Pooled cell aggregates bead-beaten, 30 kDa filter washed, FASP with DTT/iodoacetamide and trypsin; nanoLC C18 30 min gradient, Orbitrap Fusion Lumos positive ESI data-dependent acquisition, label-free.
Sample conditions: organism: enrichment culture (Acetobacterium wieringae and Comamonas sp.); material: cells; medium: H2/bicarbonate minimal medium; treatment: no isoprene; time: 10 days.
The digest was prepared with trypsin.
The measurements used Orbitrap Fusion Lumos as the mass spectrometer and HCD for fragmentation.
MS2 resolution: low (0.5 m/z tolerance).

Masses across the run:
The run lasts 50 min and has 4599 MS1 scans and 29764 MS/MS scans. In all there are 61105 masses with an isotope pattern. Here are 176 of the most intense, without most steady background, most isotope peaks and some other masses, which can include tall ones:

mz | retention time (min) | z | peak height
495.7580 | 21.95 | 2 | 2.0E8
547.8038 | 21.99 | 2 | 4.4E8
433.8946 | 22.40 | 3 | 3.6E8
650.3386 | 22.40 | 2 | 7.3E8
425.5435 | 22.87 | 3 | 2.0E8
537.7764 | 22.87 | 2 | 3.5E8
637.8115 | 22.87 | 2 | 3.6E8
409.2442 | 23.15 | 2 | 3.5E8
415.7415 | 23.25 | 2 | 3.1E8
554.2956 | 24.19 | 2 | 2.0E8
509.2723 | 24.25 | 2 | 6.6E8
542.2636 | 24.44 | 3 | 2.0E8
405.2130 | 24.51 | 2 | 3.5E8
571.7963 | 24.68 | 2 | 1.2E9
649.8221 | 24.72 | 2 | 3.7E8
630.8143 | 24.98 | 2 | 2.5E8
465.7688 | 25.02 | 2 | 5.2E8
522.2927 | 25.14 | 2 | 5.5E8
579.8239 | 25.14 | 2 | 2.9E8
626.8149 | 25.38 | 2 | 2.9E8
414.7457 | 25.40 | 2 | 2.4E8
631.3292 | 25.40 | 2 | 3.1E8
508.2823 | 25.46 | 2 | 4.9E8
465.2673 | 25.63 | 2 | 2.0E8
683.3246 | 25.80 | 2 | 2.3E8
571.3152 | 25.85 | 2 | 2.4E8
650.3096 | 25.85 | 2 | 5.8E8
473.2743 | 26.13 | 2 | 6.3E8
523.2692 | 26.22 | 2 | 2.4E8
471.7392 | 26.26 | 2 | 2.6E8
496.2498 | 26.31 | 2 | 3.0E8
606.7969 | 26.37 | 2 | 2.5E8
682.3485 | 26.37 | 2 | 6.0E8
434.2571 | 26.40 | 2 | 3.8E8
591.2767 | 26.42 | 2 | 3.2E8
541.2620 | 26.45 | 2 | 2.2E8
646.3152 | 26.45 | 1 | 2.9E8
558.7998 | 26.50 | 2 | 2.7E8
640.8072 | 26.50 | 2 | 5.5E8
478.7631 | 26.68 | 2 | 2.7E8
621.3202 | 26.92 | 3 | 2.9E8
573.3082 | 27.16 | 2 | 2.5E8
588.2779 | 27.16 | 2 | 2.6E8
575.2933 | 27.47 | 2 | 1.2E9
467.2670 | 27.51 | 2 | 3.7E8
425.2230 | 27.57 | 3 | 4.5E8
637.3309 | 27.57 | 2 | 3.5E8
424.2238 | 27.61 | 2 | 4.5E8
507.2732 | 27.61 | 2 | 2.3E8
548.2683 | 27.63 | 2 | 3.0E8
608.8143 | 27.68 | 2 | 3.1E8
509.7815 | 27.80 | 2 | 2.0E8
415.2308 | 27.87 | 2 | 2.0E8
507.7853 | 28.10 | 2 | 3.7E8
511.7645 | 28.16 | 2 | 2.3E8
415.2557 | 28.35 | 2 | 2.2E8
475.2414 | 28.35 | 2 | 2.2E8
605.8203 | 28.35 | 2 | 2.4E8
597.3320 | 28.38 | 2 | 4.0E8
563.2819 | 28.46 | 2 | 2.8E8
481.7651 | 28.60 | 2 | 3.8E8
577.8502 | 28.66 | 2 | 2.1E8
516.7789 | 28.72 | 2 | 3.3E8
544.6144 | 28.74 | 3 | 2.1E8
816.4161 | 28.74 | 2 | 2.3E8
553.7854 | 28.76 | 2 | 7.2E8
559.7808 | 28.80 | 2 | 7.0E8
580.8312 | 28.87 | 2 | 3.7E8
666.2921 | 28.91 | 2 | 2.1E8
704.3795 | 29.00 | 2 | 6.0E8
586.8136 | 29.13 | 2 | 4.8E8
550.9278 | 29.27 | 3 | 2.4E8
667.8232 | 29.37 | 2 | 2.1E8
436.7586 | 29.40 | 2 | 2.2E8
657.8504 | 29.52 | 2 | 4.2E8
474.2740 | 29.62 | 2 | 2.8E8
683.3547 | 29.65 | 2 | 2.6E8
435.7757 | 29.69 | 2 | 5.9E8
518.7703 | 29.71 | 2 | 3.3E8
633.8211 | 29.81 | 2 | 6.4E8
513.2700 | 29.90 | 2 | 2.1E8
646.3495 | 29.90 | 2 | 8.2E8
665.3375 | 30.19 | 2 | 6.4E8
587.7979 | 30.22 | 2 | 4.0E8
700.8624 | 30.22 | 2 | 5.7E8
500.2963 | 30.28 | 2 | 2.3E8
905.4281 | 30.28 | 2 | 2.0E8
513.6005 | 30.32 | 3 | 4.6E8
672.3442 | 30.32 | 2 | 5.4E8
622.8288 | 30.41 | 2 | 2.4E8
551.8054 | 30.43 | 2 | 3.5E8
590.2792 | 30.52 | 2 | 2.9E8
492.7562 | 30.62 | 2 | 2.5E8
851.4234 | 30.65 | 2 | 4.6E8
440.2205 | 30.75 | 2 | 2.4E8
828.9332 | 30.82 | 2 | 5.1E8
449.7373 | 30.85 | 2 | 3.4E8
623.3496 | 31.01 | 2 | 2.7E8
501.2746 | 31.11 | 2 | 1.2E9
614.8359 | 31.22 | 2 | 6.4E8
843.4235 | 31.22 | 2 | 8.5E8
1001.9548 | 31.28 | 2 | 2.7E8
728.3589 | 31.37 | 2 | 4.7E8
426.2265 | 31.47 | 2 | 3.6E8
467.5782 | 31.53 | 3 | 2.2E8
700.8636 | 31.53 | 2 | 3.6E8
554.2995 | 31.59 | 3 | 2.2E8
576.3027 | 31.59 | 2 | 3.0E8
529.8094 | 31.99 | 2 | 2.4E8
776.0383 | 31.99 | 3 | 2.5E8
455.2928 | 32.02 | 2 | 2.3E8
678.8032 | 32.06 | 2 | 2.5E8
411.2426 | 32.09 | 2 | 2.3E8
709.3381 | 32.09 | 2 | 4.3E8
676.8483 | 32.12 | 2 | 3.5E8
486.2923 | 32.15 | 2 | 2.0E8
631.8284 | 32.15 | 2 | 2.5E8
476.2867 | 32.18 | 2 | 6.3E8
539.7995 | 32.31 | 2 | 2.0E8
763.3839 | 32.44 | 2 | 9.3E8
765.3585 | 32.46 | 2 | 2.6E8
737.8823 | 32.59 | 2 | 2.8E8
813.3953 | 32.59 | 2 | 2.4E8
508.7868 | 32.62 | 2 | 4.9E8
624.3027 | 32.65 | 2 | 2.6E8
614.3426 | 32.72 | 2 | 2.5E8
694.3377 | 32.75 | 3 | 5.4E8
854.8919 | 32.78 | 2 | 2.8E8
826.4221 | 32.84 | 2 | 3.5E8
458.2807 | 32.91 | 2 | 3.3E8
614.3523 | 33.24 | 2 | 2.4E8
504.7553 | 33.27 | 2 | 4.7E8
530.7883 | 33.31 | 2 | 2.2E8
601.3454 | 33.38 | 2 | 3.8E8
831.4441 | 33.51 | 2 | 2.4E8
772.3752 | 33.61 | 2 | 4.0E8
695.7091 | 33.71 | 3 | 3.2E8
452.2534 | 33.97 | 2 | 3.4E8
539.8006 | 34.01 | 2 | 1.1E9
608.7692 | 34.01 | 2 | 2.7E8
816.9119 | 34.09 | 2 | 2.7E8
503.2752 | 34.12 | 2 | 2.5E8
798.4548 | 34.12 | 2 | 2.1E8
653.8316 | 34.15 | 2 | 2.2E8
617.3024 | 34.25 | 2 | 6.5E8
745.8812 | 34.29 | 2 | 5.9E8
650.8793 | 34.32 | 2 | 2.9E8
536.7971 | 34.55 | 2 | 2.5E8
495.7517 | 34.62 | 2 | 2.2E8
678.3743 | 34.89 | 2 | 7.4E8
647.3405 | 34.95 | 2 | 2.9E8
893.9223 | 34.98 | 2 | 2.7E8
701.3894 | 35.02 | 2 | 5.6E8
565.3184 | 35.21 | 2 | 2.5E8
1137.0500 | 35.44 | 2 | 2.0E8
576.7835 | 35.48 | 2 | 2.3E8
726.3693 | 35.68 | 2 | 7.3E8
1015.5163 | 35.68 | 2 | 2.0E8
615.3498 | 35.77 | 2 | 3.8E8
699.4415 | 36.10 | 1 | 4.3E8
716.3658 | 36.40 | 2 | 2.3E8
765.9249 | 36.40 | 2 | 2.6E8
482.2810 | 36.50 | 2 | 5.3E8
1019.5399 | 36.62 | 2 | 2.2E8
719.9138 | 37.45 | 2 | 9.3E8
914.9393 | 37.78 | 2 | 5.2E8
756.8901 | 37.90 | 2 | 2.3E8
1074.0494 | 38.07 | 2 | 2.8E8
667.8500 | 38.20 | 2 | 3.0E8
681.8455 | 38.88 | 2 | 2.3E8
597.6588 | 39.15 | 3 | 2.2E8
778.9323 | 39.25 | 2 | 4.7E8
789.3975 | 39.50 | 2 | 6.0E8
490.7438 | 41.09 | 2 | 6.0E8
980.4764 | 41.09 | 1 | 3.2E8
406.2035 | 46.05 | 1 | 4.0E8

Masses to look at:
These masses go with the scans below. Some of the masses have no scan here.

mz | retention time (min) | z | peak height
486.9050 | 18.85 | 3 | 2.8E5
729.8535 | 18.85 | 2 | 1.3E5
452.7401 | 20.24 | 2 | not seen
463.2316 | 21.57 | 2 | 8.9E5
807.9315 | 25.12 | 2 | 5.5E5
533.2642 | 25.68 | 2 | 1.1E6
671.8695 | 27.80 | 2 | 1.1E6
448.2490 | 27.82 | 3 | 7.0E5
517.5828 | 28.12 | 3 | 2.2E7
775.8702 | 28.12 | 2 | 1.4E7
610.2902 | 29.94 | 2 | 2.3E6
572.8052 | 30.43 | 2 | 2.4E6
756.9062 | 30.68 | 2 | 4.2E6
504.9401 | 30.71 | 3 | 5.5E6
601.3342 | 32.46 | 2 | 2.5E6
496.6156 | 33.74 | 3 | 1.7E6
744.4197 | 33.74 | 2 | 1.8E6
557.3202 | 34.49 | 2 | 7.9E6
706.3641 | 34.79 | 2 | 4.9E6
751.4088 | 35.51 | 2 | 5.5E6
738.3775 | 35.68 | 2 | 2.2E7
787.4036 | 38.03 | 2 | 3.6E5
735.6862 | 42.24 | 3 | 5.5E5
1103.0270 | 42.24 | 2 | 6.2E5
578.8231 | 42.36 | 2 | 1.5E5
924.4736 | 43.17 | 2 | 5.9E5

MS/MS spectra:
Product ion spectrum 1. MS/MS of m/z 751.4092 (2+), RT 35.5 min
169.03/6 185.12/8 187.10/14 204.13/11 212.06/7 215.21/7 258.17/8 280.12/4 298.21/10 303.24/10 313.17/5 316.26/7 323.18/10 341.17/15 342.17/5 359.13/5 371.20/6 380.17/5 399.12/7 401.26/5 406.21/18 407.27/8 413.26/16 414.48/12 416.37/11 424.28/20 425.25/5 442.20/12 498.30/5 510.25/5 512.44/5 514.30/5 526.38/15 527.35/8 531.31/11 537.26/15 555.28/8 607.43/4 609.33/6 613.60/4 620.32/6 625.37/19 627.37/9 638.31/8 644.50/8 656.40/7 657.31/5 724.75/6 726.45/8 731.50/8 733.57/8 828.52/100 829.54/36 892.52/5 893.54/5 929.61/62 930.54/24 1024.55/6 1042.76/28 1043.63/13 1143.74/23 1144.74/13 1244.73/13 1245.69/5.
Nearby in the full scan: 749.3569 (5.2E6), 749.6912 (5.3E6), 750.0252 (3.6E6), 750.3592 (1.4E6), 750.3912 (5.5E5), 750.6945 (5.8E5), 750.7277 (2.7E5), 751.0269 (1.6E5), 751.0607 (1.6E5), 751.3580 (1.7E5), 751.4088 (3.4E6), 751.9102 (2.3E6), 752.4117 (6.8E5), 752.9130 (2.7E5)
Proposed peptide: EGATTLTPSLDLVGK (very strong)
Ion assignments:
828.52 → y8+
929.61 → y9+
829.54 → y8+ M+1
1042.76 → y10+
930.54 → y9+ M+1
1143.74 → y11+
341.17 → b4-H2O+
187.10 → b2+
1043.63 → y10+ M+1
1244.73 → y12+
1144.74 → y11+ M+1
442.20 → b5-H2O+
416.37 → y4+
204.13 → y2+
531.31 → y5+
303.24 → y3+
627.37 → y6-NH3+
644.50 → y6+
258.17 → b3+
731.50 → y7+
555.28 → b6-H2O+
656.40 → b7-H2O+
1024.55 → y10-H2O+
169.03 → b2-H2O+
514.30 → y5-NH3+
359.13 → b4+
1245.69 → y12+ M+1

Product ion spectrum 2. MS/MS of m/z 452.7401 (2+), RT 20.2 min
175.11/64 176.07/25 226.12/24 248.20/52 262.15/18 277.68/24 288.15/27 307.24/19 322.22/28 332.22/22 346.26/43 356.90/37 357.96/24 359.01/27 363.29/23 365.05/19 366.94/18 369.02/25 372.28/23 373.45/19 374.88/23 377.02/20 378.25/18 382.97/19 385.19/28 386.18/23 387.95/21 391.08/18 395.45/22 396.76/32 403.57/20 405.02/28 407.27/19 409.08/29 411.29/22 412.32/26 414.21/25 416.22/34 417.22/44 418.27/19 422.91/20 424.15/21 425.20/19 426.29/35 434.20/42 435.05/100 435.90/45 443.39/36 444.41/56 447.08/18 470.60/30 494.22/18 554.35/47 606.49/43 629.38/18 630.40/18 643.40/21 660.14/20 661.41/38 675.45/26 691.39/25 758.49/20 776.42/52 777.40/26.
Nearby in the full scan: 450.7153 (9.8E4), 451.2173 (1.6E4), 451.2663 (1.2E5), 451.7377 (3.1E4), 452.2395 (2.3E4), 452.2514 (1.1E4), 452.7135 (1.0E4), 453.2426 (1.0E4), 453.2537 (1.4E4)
Proposed peptide: LEDIATSR (weak) / KTEEEIR (very weak)
Ion assignments under the best match:
175.11 → y1+
434.20 → y4+
363.29 → y3+
643.40 → b6+
262.15 → y2+

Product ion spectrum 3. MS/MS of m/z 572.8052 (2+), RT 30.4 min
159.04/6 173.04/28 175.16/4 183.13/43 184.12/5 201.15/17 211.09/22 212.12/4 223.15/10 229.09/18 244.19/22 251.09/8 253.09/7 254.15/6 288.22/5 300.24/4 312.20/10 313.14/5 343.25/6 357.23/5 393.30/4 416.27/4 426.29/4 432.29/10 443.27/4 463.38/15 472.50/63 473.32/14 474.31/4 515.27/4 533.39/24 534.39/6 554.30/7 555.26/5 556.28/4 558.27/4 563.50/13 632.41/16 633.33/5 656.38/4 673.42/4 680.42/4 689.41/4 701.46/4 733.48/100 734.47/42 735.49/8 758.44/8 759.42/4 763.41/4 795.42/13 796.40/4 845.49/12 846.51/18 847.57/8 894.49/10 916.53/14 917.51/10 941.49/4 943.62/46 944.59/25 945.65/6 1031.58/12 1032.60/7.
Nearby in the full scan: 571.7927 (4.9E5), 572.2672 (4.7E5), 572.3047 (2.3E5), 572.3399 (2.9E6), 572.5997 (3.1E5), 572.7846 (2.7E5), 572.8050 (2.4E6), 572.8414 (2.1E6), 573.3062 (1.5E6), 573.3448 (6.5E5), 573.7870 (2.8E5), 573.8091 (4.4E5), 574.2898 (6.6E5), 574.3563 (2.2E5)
Proposed peptide: LDASGNIMVPK (strong)
Ion assignments:
244.19 → y2+
211.09 → b2-H2O+
229.09 → b2+
201.15 → a2+
916.53 → y9+
845.49 → y8+
1031.58 → y10+
917.51 → y9+ M+1
758.44 → y7+
1032.60 → y10+ M+1
343.25 → y3+
701.46 → y6+
426.29 → b5-H2O+
416.27 → a5+
474.31 → y4+
759.42 → y7+ M+1
300.24 → b3+
558.27 → b6+

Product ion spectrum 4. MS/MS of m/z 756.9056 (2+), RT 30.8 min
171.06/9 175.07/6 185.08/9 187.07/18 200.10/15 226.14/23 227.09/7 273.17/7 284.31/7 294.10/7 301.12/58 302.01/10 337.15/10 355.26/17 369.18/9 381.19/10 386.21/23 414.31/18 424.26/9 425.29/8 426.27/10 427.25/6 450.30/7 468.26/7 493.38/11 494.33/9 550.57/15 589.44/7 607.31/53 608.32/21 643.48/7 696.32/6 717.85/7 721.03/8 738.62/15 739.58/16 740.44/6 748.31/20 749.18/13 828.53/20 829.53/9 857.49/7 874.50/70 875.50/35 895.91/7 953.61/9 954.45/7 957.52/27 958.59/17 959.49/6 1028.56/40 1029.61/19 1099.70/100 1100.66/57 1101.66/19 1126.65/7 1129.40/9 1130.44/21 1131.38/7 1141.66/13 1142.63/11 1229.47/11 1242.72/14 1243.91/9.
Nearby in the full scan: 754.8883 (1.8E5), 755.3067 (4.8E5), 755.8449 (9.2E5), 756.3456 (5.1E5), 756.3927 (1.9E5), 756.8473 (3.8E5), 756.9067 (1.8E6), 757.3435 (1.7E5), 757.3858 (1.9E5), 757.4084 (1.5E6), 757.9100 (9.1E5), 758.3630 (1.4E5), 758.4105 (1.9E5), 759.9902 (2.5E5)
Proposed peptide: GENIPKPGIPESFK (very strong)
Ion assignments:
1099.70 → y10+
874.50 → y8+
301.12 → b3+
1100.66 → y10+ M+1
607.31 → y5+
875.50 → y8+ M+1
386.21 → a4+
608.32 → y5+ M+1
187.07 → b2+
414.31 → b4+
550.57 → y10++
381.19 → y3+
273.17 → a3+
857.49 → y8-NH3+
589.44 → y5-H2O+
294.10 → y2+
284.31 → b3-NH3+

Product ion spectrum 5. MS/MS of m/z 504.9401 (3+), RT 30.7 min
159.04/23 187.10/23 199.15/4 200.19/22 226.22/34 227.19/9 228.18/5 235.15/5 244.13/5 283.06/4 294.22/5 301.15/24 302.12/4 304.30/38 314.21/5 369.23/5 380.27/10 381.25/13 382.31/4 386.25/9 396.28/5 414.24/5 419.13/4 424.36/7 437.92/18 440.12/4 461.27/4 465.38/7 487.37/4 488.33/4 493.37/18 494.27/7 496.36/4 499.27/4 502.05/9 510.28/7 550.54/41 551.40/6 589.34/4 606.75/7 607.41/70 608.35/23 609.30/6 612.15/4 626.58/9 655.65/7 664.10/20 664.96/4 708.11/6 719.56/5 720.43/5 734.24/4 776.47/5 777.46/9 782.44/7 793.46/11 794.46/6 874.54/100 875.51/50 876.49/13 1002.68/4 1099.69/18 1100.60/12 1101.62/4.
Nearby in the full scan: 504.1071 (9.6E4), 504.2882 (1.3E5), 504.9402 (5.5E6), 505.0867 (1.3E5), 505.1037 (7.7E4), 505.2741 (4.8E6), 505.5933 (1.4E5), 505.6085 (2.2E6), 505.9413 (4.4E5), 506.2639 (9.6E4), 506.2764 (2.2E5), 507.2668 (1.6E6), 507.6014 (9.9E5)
The same neutral mass as scan 4, at another charge and at about the same time. Shared peaks include that scan's b3+, b4+, y2+, y3+, y5+, y8+, y10+ and y10++.
Proposed peptide: GENIPKPGIPESFK (very strong)
Ion assignments:
874.54 → y8+
607.41 → y5+
875.51 → y8+ M+1
550.54 → y10++
304.30 → y5++
301.15 → b3+
608.35 → y5+ M+1
159.04 → a2+
187.10 → b2+
664.10 → y12++
1099.69 → y10+
437.92 → y8++
381.25 → y3+
1100.60 → y10+ M+1
793.46 → b8+
380.27 → y7-H2O++
502.05 → y9++
386.25 → a4+
777.46 → y7+
510.28 → y4+
794.46 → b8+ M+1
414.24 → b4+
396.28 → b4-H2O+
776.47 → b8-NH3+
294.22 → y2+
720.43 → y6+
283.06 → b3-H2O+
589.34 → y5-H2O+
1002.68 → y9+
382.31 → y3+ M+1

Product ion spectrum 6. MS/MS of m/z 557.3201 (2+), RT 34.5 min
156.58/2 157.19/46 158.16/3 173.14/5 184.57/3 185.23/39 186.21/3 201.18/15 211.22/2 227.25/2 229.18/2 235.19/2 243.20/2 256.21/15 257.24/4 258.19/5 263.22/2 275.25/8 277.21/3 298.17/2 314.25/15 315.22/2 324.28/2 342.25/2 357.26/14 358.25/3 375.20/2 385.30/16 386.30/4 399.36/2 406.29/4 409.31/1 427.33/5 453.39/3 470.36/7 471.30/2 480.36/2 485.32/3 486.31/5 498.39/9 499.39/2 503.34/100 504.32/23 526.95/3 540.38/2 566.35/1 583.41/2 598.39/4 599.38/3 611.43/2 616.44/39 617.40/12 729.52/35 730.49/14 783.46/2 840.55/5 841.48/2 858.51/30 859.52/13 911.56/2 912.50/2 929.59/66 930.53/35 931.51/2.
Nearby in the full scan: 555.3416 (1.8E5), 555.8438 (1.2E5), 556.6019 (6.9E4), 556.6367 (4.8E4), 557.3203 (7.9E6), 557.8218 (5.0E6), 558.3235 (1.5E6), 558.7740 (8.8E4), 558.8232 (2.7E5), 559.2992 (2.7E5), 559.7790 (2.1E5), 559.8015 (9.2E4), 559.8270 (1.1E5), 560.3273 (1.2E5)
Proposed peptide: ALAEILPMQK (very strong)
Ion assignments:
503.34 → y4+
929.59 → y8+
157.19 → a2+
185.23 → b2+
616.44 → y5+
930.53 → y8+ M+1
729.52 → y6+
858.51 → y7+
504.32 → y4+ M+1
385.30 → b4+
256.21 → b3+
357.26 → a4+
730.49 → y6+ M+1
859.52 → y7+ M+1
617.40 → y5+ M+1
498.39 → b5+
275.25 → y2+
470.36 → a5+
840.55 → y7-H2O+
258.19 → y2-NH3+
486.31 → y4-NH3+
406.29 → y3+
598.39 → y5-H2O+
386.30 → b4+ M+1
485.32 → y4-H2O+
499.39 → b5+ M+1
583.41 → a6+
611.43 → b6+
480.36 → b5-H2O+

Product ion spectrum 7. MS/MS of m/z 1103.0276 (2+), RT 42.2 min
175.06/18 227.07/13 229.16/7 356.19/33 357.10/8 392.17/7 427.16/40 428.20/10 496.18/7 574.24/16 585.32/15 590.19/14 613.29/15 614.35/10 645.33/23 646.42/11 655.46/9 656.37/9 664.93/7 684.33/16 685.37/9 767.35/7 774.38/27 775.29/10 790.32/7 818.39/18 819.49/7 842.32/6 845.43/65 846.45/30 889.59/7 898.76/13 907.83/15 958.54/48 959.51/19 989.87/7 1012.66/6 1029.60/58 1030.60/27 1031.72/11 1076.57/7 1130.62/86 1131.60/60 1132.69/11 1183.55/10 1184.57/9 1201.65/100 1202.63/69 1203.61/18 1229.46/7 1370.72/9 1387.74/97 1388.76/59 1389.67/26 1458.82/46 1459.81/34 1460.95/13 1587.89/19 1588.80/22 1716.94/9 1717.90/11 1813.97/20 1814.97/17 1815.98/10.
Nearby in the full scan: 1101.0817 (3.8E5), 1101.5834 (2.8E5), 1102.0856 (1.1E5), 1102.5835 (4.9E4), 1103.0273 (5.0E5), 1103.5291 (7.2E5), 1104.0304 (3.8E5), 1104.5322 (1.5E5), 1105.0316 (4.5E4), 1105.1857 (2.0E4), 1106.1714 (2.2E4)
Proposed peptide: LDYPEEAWATAIAEANAVDR (very strong)
Ion assignments:
1201.65 → y12+
1387.74 → y13+
1130.62 → y11+
1202.63 → y12+ M+1
845.43 → y8+
1131.60 → y11+ M+1
1388.76 → y13+ M+1
1029.60 → y10+
958.54 → y9+
1458.82 → y14+
1459.81 → y14+ M+1
846.45 → y8+ M+1
1030.60 → y10+ M+1
774.38 → y7+
645.33 → y6+
1588.80 → y15+ M+1
1813.97 → y17+
1587.89 → y15+
959.51 → y9+ M+1
818.39 → b7+
175.06 → y1+
1814.97 → y17+ M+1
574.24 → y5+
646.42 → y6+ M+1
1183.55 → y12-H2O+
775.29 → y7+ M+1
1716.94 → y16+
1184.57 → y12-H2O+ M+1
1370.72 → y13-NH3+
392.17 → b3+
819.49 → b7+ M+1
229.16 → b2+
790.32 → a7+
1229.46 → b11-H2O+
1012.66 → y10-NH3+

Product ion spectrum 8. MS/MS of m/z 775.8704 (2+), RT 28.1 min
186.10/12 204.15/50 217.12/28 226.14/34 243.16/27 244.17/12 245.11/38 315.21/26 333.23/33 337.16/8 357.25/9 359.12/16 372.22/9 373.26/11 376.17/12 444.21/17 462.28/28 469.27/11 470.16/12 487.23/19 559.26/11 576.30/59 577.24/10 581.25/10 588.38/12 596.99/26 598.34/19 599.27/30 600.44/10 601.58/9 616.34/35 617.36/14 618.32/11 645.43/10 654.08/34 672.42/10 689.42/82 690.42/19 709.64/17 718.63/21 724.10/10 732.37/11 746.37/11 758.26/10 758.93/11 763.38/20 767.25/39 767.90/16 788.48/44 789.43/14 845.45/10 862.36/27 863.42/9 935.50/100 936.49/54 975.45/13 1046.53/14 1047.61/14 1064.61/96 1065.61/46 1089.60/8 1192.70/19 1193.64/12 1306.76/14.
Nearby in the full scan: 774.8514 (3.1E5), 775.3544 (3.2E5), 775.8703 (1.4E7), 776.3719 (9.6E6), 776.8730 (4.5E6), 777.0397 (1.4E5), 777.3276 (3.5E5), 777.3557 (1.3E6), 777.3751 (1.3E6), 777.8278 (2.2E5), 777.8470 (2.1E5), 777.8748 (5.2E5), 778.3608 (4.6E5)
Proposed peptide: DENKEFVLNEEGK (very strong)
Ion assignments:
935.50 → y8+
1064.61 → y9+
689.42 → y6+
576.30 → y5+
936.49 → y8+ M+1
204.15 → y2+
1065.61 → y9+ M+1
788.48 → y7+
767.25 → parent-H2O++
245.11 → b2+
616.34 → b5+
654.08 → y11++
333.23 → y3+
599.27 → b5-NH3+
462.28 → y4+
217.12 → a2+
862.36 → b7+
315.21 → y3-H2O+
596.99 → y10++
718.63 → y12++
763.38 → b6+
1192.70 → y10+
487.23 → b4+
690.42 → y6+ M+1
598.34 → b5-H2O+
444.21 → y4-H2O+
359.12 → b3+
617.36 → b5+ M+1
1306.76 → y11+
1046.53 → y9-H2O+
789.43 → y7+ M+1
975.45 → b8+
1193.64 → y10+ M+1
470.16 → b4-NH3+
186.10 → y2-H2O+
559.26 → y5-NH3+
746.37 → b6-NH3+
469.27 → b4-H2O+
845.45 → b7-NH3+
577.24 → y5+ M+1
672.42 → y6-NH3+
600.44 → b5-NH3+ M+1
863.42 → b7+ M+1
1089.60 → b9+

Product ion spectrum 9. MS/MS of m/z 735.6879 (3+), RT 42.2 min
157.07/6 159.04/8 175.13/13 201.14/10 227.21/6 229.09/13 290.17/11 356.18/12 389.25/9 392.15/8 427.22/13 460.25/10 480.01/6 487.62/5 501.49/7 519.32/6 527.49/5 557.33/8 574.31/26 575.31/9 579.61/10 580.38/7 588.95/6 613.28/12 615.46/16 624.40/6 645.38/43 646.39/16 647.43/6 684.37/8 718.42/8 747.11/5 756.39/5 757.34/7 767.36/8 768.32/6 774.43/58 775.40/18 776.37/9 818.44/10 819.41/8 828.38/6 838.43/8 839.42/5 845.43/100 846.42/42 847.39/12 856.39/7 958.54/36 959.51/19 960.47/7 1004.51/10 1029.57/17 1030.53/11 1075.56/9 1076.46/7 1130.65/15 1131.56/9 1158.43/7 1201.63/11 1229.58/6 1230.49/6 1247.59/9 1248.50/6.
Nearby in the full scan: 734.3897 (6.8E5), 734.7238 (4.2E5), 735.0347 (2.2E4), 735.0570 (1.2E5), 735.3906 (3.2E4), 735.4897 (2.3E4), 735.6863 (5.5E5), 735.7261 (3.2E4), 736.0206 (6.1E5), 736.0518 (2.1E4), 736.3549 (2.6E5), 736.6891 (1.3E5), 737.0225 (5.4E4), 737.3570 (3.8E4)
The same neutral mass as scan 7, at another charge and at about the same time. Shared peaks include scan 7's y5+, y6+, y7+, y8+, y9+, y10+, y11+ and y12+.
Proposed peptide: LDYPEEAWATAIAEANAVDR (very strong)
Ion assignments:
845.43 → y8+
774.43 → y7+
645.38 → y6+
846.42 → y8+ M+1
958.54 → y9+
574.31 → y5+
959.51 → y9+ M+1
775.40 → y7+ M+1
1029.57 → y10+
615.46 → b11-H2O++
646.39 → y6+ M+1
1130.65 → y11+
229.09 → b2+
175.13 → y1+
1030.53 → y10+ M+1
290.17 → y2+
1201.63 → y12+
201.14 → a2+
1004.51 → b8+
460.25 → y4+
818.44 → b7+
389.25 → y3+
1131.56 → y11+ M+1
1247.59 → b11+
575.31 → y5+ M+1
1075.56 → b9+
159.04 → immonium W
392.15 → b3+
1076.46 → b9+ M+1
757.34 → y7-NH3+
1248.50 → b11+ M+1
588.95 → b10++
1229.58 → b11-H2O+
828.38 → y8-NH3+
624.40 → b11++
480.01 → y9++
1230.49 → b11-H2O+ M+1
157.07 → y1-H2O+
756.39 → y7-H2O+

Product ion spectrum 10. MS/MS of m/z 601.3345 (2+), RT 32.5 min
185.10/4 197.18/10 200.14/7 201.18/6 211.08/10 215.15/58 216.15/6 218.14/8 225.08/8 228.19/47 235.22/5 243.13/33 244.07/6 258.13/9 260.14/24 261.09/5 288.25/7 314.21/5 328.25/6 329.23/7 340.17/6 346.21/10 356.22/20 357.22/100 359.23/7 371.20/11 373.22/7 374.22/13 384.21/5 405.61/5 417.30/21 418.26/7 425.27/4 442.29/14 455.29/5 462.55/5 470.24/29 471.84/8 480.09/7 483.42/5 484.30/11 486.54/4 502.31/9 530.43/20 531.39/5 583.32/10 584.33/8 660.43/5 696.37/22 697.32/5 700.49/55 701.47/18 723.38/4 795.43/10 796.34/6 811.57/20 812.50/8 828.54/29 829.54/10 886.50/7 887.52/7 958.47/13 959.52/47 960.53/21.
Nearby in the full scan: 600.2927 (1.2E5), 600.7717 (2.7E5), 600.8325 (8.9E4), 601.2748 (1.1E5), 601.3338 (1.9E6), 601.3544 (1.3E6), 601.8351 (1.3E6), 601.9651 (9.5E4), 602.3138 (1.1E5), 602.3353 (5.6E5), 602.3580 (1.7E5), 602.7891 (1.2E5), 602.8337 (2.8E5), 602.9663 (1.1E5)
Proposed peptide: EIMQVALAQAK (strong)
Ion assignments:
215.15 → a2+
700.49 → y7+
959.52 → y9+
243.13 → b2+
828.54 → y8+
417.30 → y4+
960.53 → y9+ M+1
811.57 → y8-NH3+
356.22 → b3-H2O+
530.43 → y5+
701.47 → y7+ M+1
374.22 → b3+
484.30 → b4-H2O+
583.32 → b5-H2O+
829.54 → y8+ M+1
346.21 → y3+ or a3+
502.31 → b4+
812.50 → y8-NH3+ M+1
218.14 → y2+
225.08 → b2-H2O+
329.23 → y3-NH3+
418.26 → y4+ M+1
200.14 → y2-H2O+
328.25 → y3-H2O+
531.39 → y5+ M+1

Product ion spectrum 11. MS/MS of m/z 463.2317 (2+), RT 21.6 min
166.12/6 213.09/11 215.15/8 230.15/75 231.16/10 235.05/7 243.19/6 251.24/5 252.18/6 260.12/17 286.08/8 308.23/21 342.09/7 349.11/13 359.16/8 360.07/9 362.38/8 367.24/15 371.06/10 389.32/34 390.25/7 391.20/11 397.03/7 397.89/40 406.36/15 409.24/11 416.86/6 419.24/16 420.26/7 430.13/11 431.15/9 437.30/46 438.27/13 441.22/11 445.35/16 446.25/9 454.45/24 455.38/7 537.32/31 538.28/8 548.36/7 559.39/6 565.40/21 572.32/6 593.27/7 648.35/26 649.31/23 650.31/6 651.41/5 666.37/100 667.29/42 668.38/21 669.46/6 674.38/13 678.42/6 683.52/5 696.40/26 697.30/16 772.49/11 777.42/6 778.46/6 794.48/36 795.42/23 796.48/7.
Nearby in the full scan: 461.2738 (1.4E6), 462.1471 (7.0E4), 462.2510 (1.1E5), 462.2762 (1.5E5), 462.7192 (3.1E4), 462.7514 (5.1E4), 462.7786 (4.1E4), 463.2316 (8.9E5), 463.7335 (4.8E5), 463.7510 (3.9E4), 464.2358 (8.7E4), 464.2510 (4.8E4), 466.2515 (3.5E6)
Proposed peptide: MKEGIHPN (very strong)
Ion assignments:
666.37 → y6+
230.15 → y2+
667.29 → y6+ M+1
397.89 → y7++
794.48 → y7+
389.32 → b3+
537.32 → y5+
648.35 → y6-H2O+
696.40 → b6+
454.45 → parent-H2O++
795.42 → y7+ M+1
260.12 → b2+
367.24 → y3+
213.09 → y2-NH3+
538.28 → y5+ M+1
390.25 → b3+ M+1
777.42 → y7-NH3+
678.42 → b6-H2O+
243.19 → b2-NH3+
559.39 → b5+

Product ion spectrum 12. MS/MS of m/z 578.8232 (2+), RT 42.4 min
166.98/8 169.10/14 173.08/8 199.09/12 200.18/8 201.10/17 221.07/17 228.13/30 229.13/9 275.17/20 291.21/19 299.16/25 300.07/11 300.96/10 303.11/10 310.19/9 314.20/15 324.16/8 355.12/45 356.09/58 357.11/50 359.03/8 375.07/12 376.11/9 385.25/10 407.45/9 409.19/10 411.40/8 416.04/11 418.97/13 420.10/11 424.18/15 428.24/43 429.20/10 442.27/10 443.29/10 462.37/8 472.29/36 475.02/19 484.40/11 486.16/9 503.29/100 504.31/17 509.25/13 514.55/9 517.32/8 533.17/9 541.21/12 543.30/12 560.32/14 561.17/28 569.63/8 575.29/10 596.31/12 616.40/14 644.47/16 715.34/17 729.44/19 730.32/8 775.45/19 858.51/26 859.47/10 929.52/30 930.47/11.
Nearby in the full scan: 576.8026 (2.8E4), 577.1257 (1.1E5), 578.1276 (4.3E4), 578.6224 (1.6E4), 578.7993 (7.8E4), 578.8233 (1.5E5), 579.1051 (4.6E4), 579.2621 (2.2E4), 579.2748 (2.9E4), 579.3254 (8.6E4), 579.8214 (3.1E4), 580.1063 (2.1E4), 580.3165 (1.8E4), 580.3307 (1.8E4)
Against scan 6, this peptide measures about 43.01 Da heavier. The peaks in common include that scan's y2+, y4+, y5+, y6+, y7+ and y8+. Shifted by that mass: scan 6's b2+ to 228.13, b3+ to 299.16, b4+ to 428.24, b5+ to 541.21.
Proposed peptide: [Carbamyl]-ALAEILPMQK (moderate)
Ion assignments:
503.29 → y4+
428.24 → b4+
228.13 → b2+
929.52 → y8+
858.51 → y7+
299.16 → b3+
275.17 → y2+
729.44 → y6+
504.31 → y4+ M+1
616.40 → y5+
541.21 → b5+
930.47 → y8+ M+1
429.20 → b4+ M+1
859.47 → y7+ M+1
730.32 → y6+ M+1

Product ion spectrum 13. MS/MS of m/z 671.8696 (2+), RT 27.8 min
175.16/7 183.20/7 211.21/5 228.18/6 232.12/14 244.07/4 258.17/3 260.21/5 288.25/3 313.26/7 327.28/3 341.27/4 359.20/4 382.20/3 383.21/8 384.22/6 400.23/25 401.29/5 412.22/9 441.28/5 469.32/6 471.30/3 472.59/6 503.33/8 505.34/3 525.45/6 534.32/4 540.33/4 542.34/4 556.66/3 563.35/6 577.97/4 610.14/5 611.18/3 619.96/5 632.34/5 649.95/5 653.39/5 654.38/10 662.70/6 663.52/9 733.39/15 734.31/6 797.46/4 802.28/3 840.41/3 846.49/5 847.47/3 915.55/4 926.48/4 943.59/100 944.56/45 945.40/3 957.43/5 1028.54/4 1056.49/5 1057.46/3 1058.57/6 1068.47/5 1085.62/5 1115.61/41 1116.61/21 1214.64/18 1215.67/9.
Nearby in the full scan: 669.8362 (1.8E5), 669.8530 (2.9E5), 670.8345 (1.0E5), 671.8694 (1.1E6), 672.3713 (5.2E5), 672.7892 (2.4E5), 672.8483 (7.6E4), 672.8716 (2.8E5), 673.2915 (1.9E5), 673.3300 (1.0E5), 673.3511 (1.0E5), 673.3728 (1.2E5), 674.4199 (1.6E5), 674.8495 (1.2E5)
Proposed peptide: KVGDPITETNLR (very strong)
Ion assignments:
943.59 → y8+
944.56 → y8+ M+1
1115.61 → y10+
400.23 → b4+
1116.61 → y10+ M+1
1214.64 → y11+
733.39 → y6+
1215.67 → y11+ M+1
412.22 → b8-NH3++ or b8-H2O++
503.33 → y4+
383.21 → b4-NH3+
175.16 → y1+
1058.57 → y9+
228.18 → b2+
469.32 → a5+
734.31 → y6+ M+1
211.21 → b2-NH3+
846.49 → y7+
401.29 → b4+ M+1
632.34 → y5+
926.48 → y8-NH3+
840.41 → b8+
288.25 → y2+
382.20 → b4-H2O+
847.47 → y7+ M+1

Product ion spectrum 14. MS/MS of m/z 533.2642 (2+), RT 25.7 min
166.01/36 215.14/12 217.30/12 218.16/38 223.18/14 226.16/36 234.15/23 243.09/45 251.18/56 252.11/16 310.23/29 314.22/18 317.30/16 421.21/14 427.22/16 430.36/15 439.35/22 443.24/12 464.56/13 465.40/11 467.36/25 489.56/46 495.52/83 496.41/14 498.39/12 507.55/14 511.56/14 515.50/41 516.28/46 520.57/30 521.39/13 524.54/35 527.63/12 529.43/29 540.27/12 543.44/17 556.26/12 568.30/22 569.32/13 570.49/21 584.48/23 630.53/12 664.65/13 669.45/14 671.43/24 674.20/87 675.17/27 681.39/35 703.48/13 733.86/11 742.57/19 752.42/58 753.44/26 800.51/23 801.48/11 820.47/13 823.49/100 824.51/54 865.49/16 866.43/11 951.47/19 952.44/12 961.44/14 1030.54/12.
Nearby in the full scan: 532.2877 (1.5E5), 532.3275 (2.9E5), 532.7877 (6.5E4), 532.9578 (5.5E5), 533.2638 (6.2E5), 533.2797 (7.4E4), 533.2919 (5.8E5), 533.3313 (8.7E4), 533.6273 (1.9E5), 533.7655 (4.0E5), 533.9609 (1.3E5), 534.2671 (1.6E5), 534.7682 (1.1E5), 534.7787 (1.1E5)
Proposed peptide: NQAALEEYK (very strong)
Ion assignments:
823.49 → y7+
752.42 → y6+
824.51 → y7+ M+1
243.09 → b2+
226.16 → b2-NH3+
681.39 → y5+
524.54 → parent-H2O++
310.23 → y2+
753.44 → y6+ M+1
568.30 → y4+
439.35 → y3+
951.47 → y8+
314.22 → b3+
421.21 → y3-H2O+
498.39 → b5+
952.44 → y8+ M+1
215.14 → a2+

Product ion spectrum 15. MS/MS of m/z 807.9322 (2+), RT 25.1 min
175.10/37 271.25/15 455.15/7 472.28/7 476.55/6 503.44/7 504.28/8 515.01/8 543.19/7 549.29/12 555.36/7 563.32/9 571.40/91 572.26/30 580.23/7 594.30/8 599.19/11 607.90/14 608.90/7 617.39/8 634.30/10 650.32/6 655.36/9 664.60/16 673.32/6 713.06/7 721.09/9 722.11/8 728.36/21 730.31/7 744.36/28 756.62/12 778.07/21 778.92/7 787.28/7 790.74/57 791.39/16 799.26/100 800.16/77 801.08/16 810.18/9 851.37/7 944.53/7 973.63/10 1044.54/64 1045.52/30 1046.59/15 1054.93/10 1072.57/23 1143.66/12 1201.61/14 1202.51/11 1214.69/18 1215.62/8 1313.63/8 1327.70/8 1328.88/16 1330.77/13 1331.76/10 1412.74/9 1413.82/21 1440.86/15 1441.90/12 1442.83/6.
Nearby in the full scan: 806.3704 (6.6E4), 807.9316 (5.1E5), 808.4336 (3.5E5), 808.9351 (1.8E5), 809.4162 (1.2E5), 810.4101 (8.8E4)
Proposed peptide: KREEQGSNDVAIIR (very strong)
Ion assignments:
799.26 → parent-H2O++
571.40 → y5+
1044.54 → b9+
175.10 → y1+
1045.52 → b9+ M+1
572.26 → y5+ M+1
744.36 → y13++
1072.57 → y10+
728.36 → b6+
1214.69 → b11+
664.60 → b12++
271.25 → y2-NH3+
1440.86 → b13+
607.90 → b11++
1201.61 → y11+
1330.77 → y12+
1143.66 → b10+
1441.90 → b13+ M+1
1202.51 → y11+ M+1
1331.76 → y12+ M+1
721.09 → b13++
1412.74 → a13+
1313.63 → y12-NH3+
1215.62 → b11+ M+1
1327.70 → b12+
455.15 → y4-NH3+
472.28 → y4+
543.19 → b4+
787.28 → a7+
944.53 → y9+

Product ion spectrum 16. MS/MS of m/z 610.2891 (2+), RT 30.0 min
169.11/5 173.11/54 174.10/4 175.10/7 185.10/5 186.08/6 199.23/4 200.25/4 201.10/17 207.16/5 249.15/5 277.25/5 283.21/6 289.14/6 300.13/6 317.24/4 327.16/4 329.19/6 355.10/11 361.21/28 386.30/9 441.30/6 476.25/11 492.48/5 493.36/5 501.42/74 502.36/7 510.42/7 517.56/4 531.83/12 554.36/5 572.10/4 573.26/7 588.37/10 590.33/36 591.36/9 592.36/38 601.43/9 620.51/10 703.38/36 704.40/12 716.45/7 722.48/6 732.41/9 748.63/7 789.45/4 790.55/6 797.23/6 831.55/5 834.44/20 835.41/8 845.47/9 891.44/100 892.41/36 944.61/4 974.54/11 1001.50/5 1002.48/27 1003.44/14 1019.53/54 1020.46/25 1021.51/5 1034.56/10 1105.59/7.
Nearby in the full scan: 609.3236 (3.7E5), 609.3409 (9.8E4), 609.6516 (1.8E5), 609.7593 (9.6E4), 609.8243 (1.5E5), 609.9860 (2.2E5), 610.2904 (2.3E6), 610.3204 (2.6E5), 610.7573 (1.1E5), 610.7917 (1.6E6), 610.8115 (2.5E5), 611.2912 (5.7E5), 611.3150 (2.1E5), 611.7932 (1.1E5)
Proposed peptide: SIQGMLNDGER (very strong)
Ion assignments:
891.44 → y8+
501.42 → y9-H2O++
173.11 → a2+
1019.53 → y9+
892.41 → y8+ M+1
590.33 → y5+
703.38 → y6+
361.21 → y3+
1002.48 → y9-NH3+
1020.46 → y9+ M+1
834.44 → y7+
201.10 → b2+
1003.44 → y9-NH3+ M+1
704.40 → y6+ M+1
476.25 → y4+
386.30 → b4+
591.36 → y5+ M+1
601.43 → parent-H2O++
835.41 → y7+ M+1
510.42 → y9++
716.45 → a7+
175.10 → y1+
573.26 → y5-NH3+
329.19 → b3+
1001.50 → y9-H2O+

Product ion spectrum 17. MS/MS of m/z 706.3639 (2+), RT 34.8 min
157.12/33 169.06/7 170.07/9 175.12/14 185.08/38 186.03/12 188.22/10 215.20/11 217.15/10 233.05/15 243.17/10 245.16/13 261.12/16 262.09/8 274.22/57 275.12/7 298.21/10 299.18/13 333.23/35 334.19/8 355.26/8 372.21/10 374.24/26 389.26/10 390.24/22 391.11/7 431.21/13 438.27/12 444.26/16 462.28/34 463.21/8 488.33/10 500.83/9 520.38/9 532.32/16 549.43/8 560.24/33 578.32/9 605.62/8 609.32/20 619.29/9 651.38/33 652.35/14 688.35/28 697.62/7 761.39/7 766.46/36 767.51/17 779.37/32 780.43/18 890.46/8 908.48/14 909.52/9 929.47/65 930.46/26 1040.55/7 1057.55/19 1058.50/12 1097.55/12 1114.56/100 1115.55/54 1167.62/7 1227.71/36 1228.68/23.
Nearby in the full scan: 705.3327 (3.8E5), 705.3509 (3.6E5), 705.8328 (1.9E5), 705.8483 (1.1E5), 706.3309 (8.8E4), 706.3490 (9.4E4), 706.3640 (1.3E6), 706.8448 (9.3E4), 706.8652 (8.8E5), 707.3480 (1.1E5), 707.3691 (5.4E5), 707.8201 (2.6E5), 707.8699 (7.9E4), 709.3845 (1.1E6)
Proposed peptide: ALLGQYDYVDVR (very strong)
Ion assignments:
1114.56 → y9+
929.47 → y7+
274.22 → y2+
1115.55 → y9+ M+1
185.08 → b2+
1227.71 → y10+
766.46 → y6+
651.38 → y5+
157.12 → a2+ or y1-H2O+
930.46 → y7+ M+1
1228.68 → y10+ M+1
1057.55 → y8+
767.51 → y6+ M+1
652.35 → y5+ M+1
175.12 → y1+
1097.55 → y9-NH3+
1058.50 → y8+ M+1
372.21 → y3-NH3+
389.26 → y3+
298.21 → b3+
488.33 → y4+
355.26 → b4+
697.62 → parent-H2O++
1040.55 → y8-NH3+
761.39 → b7+

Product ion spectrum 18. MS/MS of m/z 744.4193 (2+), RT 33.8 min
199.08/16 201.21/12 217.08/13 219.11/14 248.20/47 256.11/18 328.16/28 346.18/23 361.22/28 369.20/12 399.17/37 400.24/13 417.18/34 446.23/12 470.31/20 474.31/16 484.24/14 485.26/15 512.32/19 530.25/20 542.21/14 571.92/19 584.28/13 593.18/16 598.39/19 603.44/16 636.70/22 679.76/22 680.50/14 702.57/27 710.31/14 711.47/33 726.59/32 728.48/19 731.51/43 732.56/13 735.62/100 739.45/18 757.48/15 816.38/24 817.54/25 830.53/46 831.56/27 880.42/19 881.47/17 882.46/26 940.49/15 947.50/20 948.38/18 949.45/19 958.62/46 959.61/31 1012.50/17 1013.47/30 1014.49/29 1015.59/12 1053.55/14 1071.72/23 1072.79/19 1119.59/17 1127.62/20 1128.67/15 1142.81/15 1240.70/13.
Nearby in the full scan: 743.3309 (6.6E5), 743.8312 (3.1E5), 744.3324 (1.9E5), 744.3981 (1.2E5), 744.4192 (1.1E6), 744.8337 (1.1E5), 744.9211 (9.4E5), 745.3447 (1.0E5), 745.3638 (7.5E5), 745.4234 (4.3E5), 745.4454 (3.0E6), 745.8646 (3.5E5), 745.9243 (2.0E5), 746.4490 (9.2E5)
Proposed peptide: ESEALKVQELLTK (very strong)
Ion assignments:
735.62 → parent-H2O++
248.20 → y2+
958.62 → y8+
830.53 → y7+
731.51 → y6+
399.17 → b4-H2O+
417.18 → b4+
959.61 → y8+ M+1
361.22 → y3+
328.16 → b3-H2O+
831.56 → y7+ M+1
346.18 → b3+
1071.72 → y9+
636.70 → y11++
1127.62 → b10+
530.25 → b5+
512.32 → b5-H2O+
1072.79 → y9+ M+1
571.92 → y10++
739.45 → b7-H2O+
474.31 → y4+
199.08 → b2-H2O+
603.44 → y5+
1142.81 → y10+
1128.67 → b10+ M+1
757.48 → b7+
732.56 → y6+ M+1
400.24 → b4-H2O+ M+1
217.08 → b2+
1240.70 → b11+

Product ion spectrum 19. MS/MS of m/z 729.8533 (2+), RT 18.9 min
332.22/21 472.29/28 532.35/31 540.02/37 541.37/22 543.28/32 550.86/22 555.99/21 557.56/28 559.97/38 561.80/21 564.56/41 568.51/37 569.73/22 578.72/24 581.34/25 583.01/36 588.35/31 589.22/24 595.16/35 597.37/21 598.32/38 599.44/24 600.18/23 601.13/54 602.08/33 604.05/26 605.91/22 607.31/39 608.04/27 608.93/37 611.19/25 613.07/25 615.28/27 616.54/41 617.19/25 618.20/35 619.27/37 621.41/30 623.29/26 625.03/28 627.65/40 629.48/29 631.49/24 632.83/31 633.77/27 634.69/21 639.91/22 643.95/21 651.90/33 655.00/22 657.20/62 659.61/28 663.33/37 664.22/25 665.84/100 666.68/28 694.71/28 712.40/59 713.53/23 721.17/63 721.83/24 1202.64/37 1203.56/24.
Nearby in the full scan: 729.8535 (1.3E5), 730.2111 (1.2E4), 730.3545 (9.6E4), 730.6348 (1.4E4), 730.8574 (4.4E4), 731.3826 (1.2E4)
Proposed peptide: KKDDTHAMAEANK (very strong)
Ion assignments:
665.84 → y12++
721.17 → parent-H2O++
663.33 → y6+
1202.64 → y11+
532.35 → y5+
588.35 → b5+
1203.56 → y11+ M+1
332.22 → y3+

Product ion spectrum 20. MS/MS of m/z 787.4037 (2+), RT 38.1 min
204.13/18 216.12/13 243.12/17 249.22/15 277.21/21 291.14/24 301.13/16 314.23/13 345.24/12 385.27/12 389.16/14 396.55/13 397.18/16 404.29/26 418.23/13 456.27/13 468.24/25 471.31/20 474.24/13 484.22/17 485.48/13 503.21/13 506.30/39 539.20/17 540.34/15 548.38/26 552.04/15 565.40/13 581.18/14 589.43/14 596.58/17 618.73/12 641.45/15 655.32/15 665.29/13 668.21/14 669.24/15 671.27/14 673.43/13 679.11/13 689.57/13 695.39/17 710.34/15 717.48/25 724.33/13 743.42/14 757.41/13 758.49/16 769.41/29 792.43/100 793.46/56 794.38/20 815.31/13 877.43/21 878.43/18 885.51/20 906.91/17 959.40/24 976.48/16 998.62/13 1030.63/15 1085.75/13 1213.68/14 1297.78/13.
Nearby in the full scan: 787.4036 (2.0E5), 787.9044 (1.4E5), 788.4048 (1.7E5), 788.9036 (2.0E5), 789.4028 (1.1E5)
Proposed peptide: no peptide assigned

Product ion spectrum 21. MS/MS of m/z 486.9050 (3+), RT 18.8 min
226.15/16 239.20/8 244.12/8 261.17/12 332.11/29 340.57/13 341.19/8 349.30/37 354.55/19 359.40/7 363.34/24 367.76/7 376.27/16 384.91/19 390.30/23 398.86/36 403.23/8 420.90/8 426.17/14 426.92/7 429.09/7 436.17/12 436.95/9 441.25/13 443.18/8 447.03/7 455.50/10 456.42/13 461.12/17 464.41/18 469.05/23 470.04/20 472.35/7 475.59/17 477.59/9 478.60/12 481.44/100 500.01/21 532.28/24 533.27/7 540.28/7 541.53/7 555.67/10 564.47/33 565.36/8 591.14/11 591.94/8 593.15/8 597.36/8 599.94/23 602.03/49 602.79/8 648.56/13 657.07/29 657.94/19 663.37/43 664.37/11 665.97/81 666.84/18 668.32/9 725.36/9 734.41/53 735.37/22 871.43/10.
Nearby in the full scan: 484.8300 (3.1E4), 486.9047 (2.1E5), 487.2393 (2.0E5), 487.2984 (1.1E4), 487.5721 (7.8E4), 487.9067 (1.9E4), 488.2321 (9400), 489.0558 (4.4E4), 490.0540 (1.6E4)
The same neutral mass as scan 19, at another charge and at about the same time. Shared peaks include that scan's y3+, y5+, y6+ and y12++.
Proposed peptide: KKDDTHAMAEANK (very strong)
Ion assignments:
665.97 → y12++
734.41 → y7+
602.03 → y11++
663.37 → y6+
398.86 → b7++
564.47 → b10++
657.07 → b12++ or y12-H2O++
332.11 → y3+
532.28 → y5+
363.34 → b6++ or y10+++
599.94 → b11++
735.37 → y7+ M+1
500.01 → b9++
464.41 → b8++
461.12 → y4+
261.17 → y2+
436.17 → y8++
664.37 → y6+ M+1
871.43 → y8+
725.36 → b6+
239.20 → b2-H2O+
443.18 → y4-H2O+
367.76 → y7++
533.27 → y5+ M+1

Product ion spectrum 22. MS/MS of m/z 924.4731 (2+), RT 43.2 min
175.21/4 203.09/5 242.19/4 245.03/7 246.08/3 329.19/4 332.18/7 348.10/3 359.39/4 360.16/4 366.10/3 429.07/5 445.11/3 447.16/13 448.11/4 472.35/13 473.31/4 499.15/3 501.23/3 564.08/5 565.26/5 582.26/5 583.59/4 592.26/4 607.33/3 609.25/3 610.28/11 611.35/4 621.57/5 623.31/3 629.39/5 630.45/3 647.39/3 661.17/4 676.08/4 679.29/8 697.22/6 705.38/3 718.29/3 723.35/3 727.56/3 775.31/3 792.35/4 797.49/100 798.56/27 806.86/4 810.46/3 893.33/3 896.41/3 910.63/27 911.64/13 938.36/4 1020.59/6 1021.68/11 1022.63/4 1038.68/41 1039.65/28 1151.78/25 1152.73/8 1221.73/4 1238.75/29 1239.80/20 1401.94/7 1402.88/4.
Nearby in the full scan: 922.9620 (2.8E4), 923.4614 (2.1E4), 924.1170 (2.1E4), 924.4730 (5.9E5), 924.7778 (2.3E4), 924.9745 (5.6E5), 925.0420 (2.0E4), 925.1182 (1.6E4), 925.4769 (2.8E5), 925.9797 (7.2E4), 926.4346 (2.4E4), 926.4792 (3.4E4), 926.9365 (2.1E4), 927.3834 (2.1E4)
Proposed peptide: SDEDYSIQIPLDLLAR (very strong)
Ion assignments:
797.49 → y7+
1038.68 → y9+
1238.75 → y11+
1039.65 → y9+ M+1
910.63 → y8+
798.56 → y7+ M+1
1151.78 → y10+
1239.80 → y11+ M+1
447.16 → b4+
472.35 → y4+
911.64 → y8+ M+1
610.28 → b5+
1021.68 → y9-NH3+
679.29 → b6-H2O+
1152.73 → y10+ M+1
332.18 → b3+
1401.94 → y12+
697.22 → b6+
1020.59 → y9-H2O+
582.26 → a5+
203.09 → b2+
429.07 → b4-H2O+
1022.63 → y9-NH3+ M+1
1402.88 → y12+ M+1
448.11 → b4+ M+1
938.36 → b8+
792.35 → b7-H2O+
592.26 → b5-H2O+
1221.73 → y11-NH3+
359.39 → y3+
611.35 → b5+ M+1
473.31 → y4+ M+1
810.46 → b7+

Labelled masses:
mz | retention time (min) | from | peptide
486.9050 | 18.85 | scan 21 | KKDDTHAMAEANK
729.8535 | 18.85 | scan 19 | KKDDTHAMAEANK
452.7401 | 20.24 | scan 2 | LEDIATSR (uncertain)
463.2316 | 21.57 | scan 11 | MKEGIHPN
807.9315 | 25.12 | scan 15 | KREEQGSNDVAIIR
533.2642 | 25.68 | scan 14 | NQAALEEYK
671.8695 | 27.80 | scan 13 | KVGDPITETNLR
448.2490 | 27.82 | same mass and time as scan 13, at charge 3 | KVGDPITETNLR
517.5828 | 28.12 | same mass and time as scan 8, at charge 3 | DENKEFVLNEEGK
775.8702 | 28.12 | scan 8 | DENKEFVLNEEGK
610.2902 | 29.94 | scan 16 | SIQGMLNDGER
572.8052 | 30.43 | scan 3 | LDASGNIMVPK
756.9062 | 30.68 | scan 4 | GENIPKPGIPESFK
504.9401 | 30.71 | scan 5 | GENIPKPGIPESFK
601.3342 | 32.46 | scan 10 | EIMQVALAQAK
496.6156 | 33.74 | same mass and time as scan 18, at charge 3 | ESEALKVQELLTK
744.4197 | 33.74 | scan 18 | ESEALKVQELLTK
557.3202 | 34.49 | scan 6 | ALAEILPMQK
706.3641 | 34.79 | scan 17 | ALLGQYDYVDVR
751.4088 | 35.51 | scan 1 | EGATTLTPSLDLVGK
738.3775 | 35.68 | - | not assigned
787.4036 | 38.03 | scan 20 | not assigned
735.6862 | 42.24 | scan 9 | LDYPEEAWATAIAEANAVDR
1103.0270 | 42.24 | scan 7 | LDYPEEAWATAIAEANAVDR
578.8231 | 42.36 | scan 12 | [Carbamyl]-ALAEILPMQK (uncertain)
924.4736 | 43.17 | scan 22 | SDEDYSIQIPLDLLAR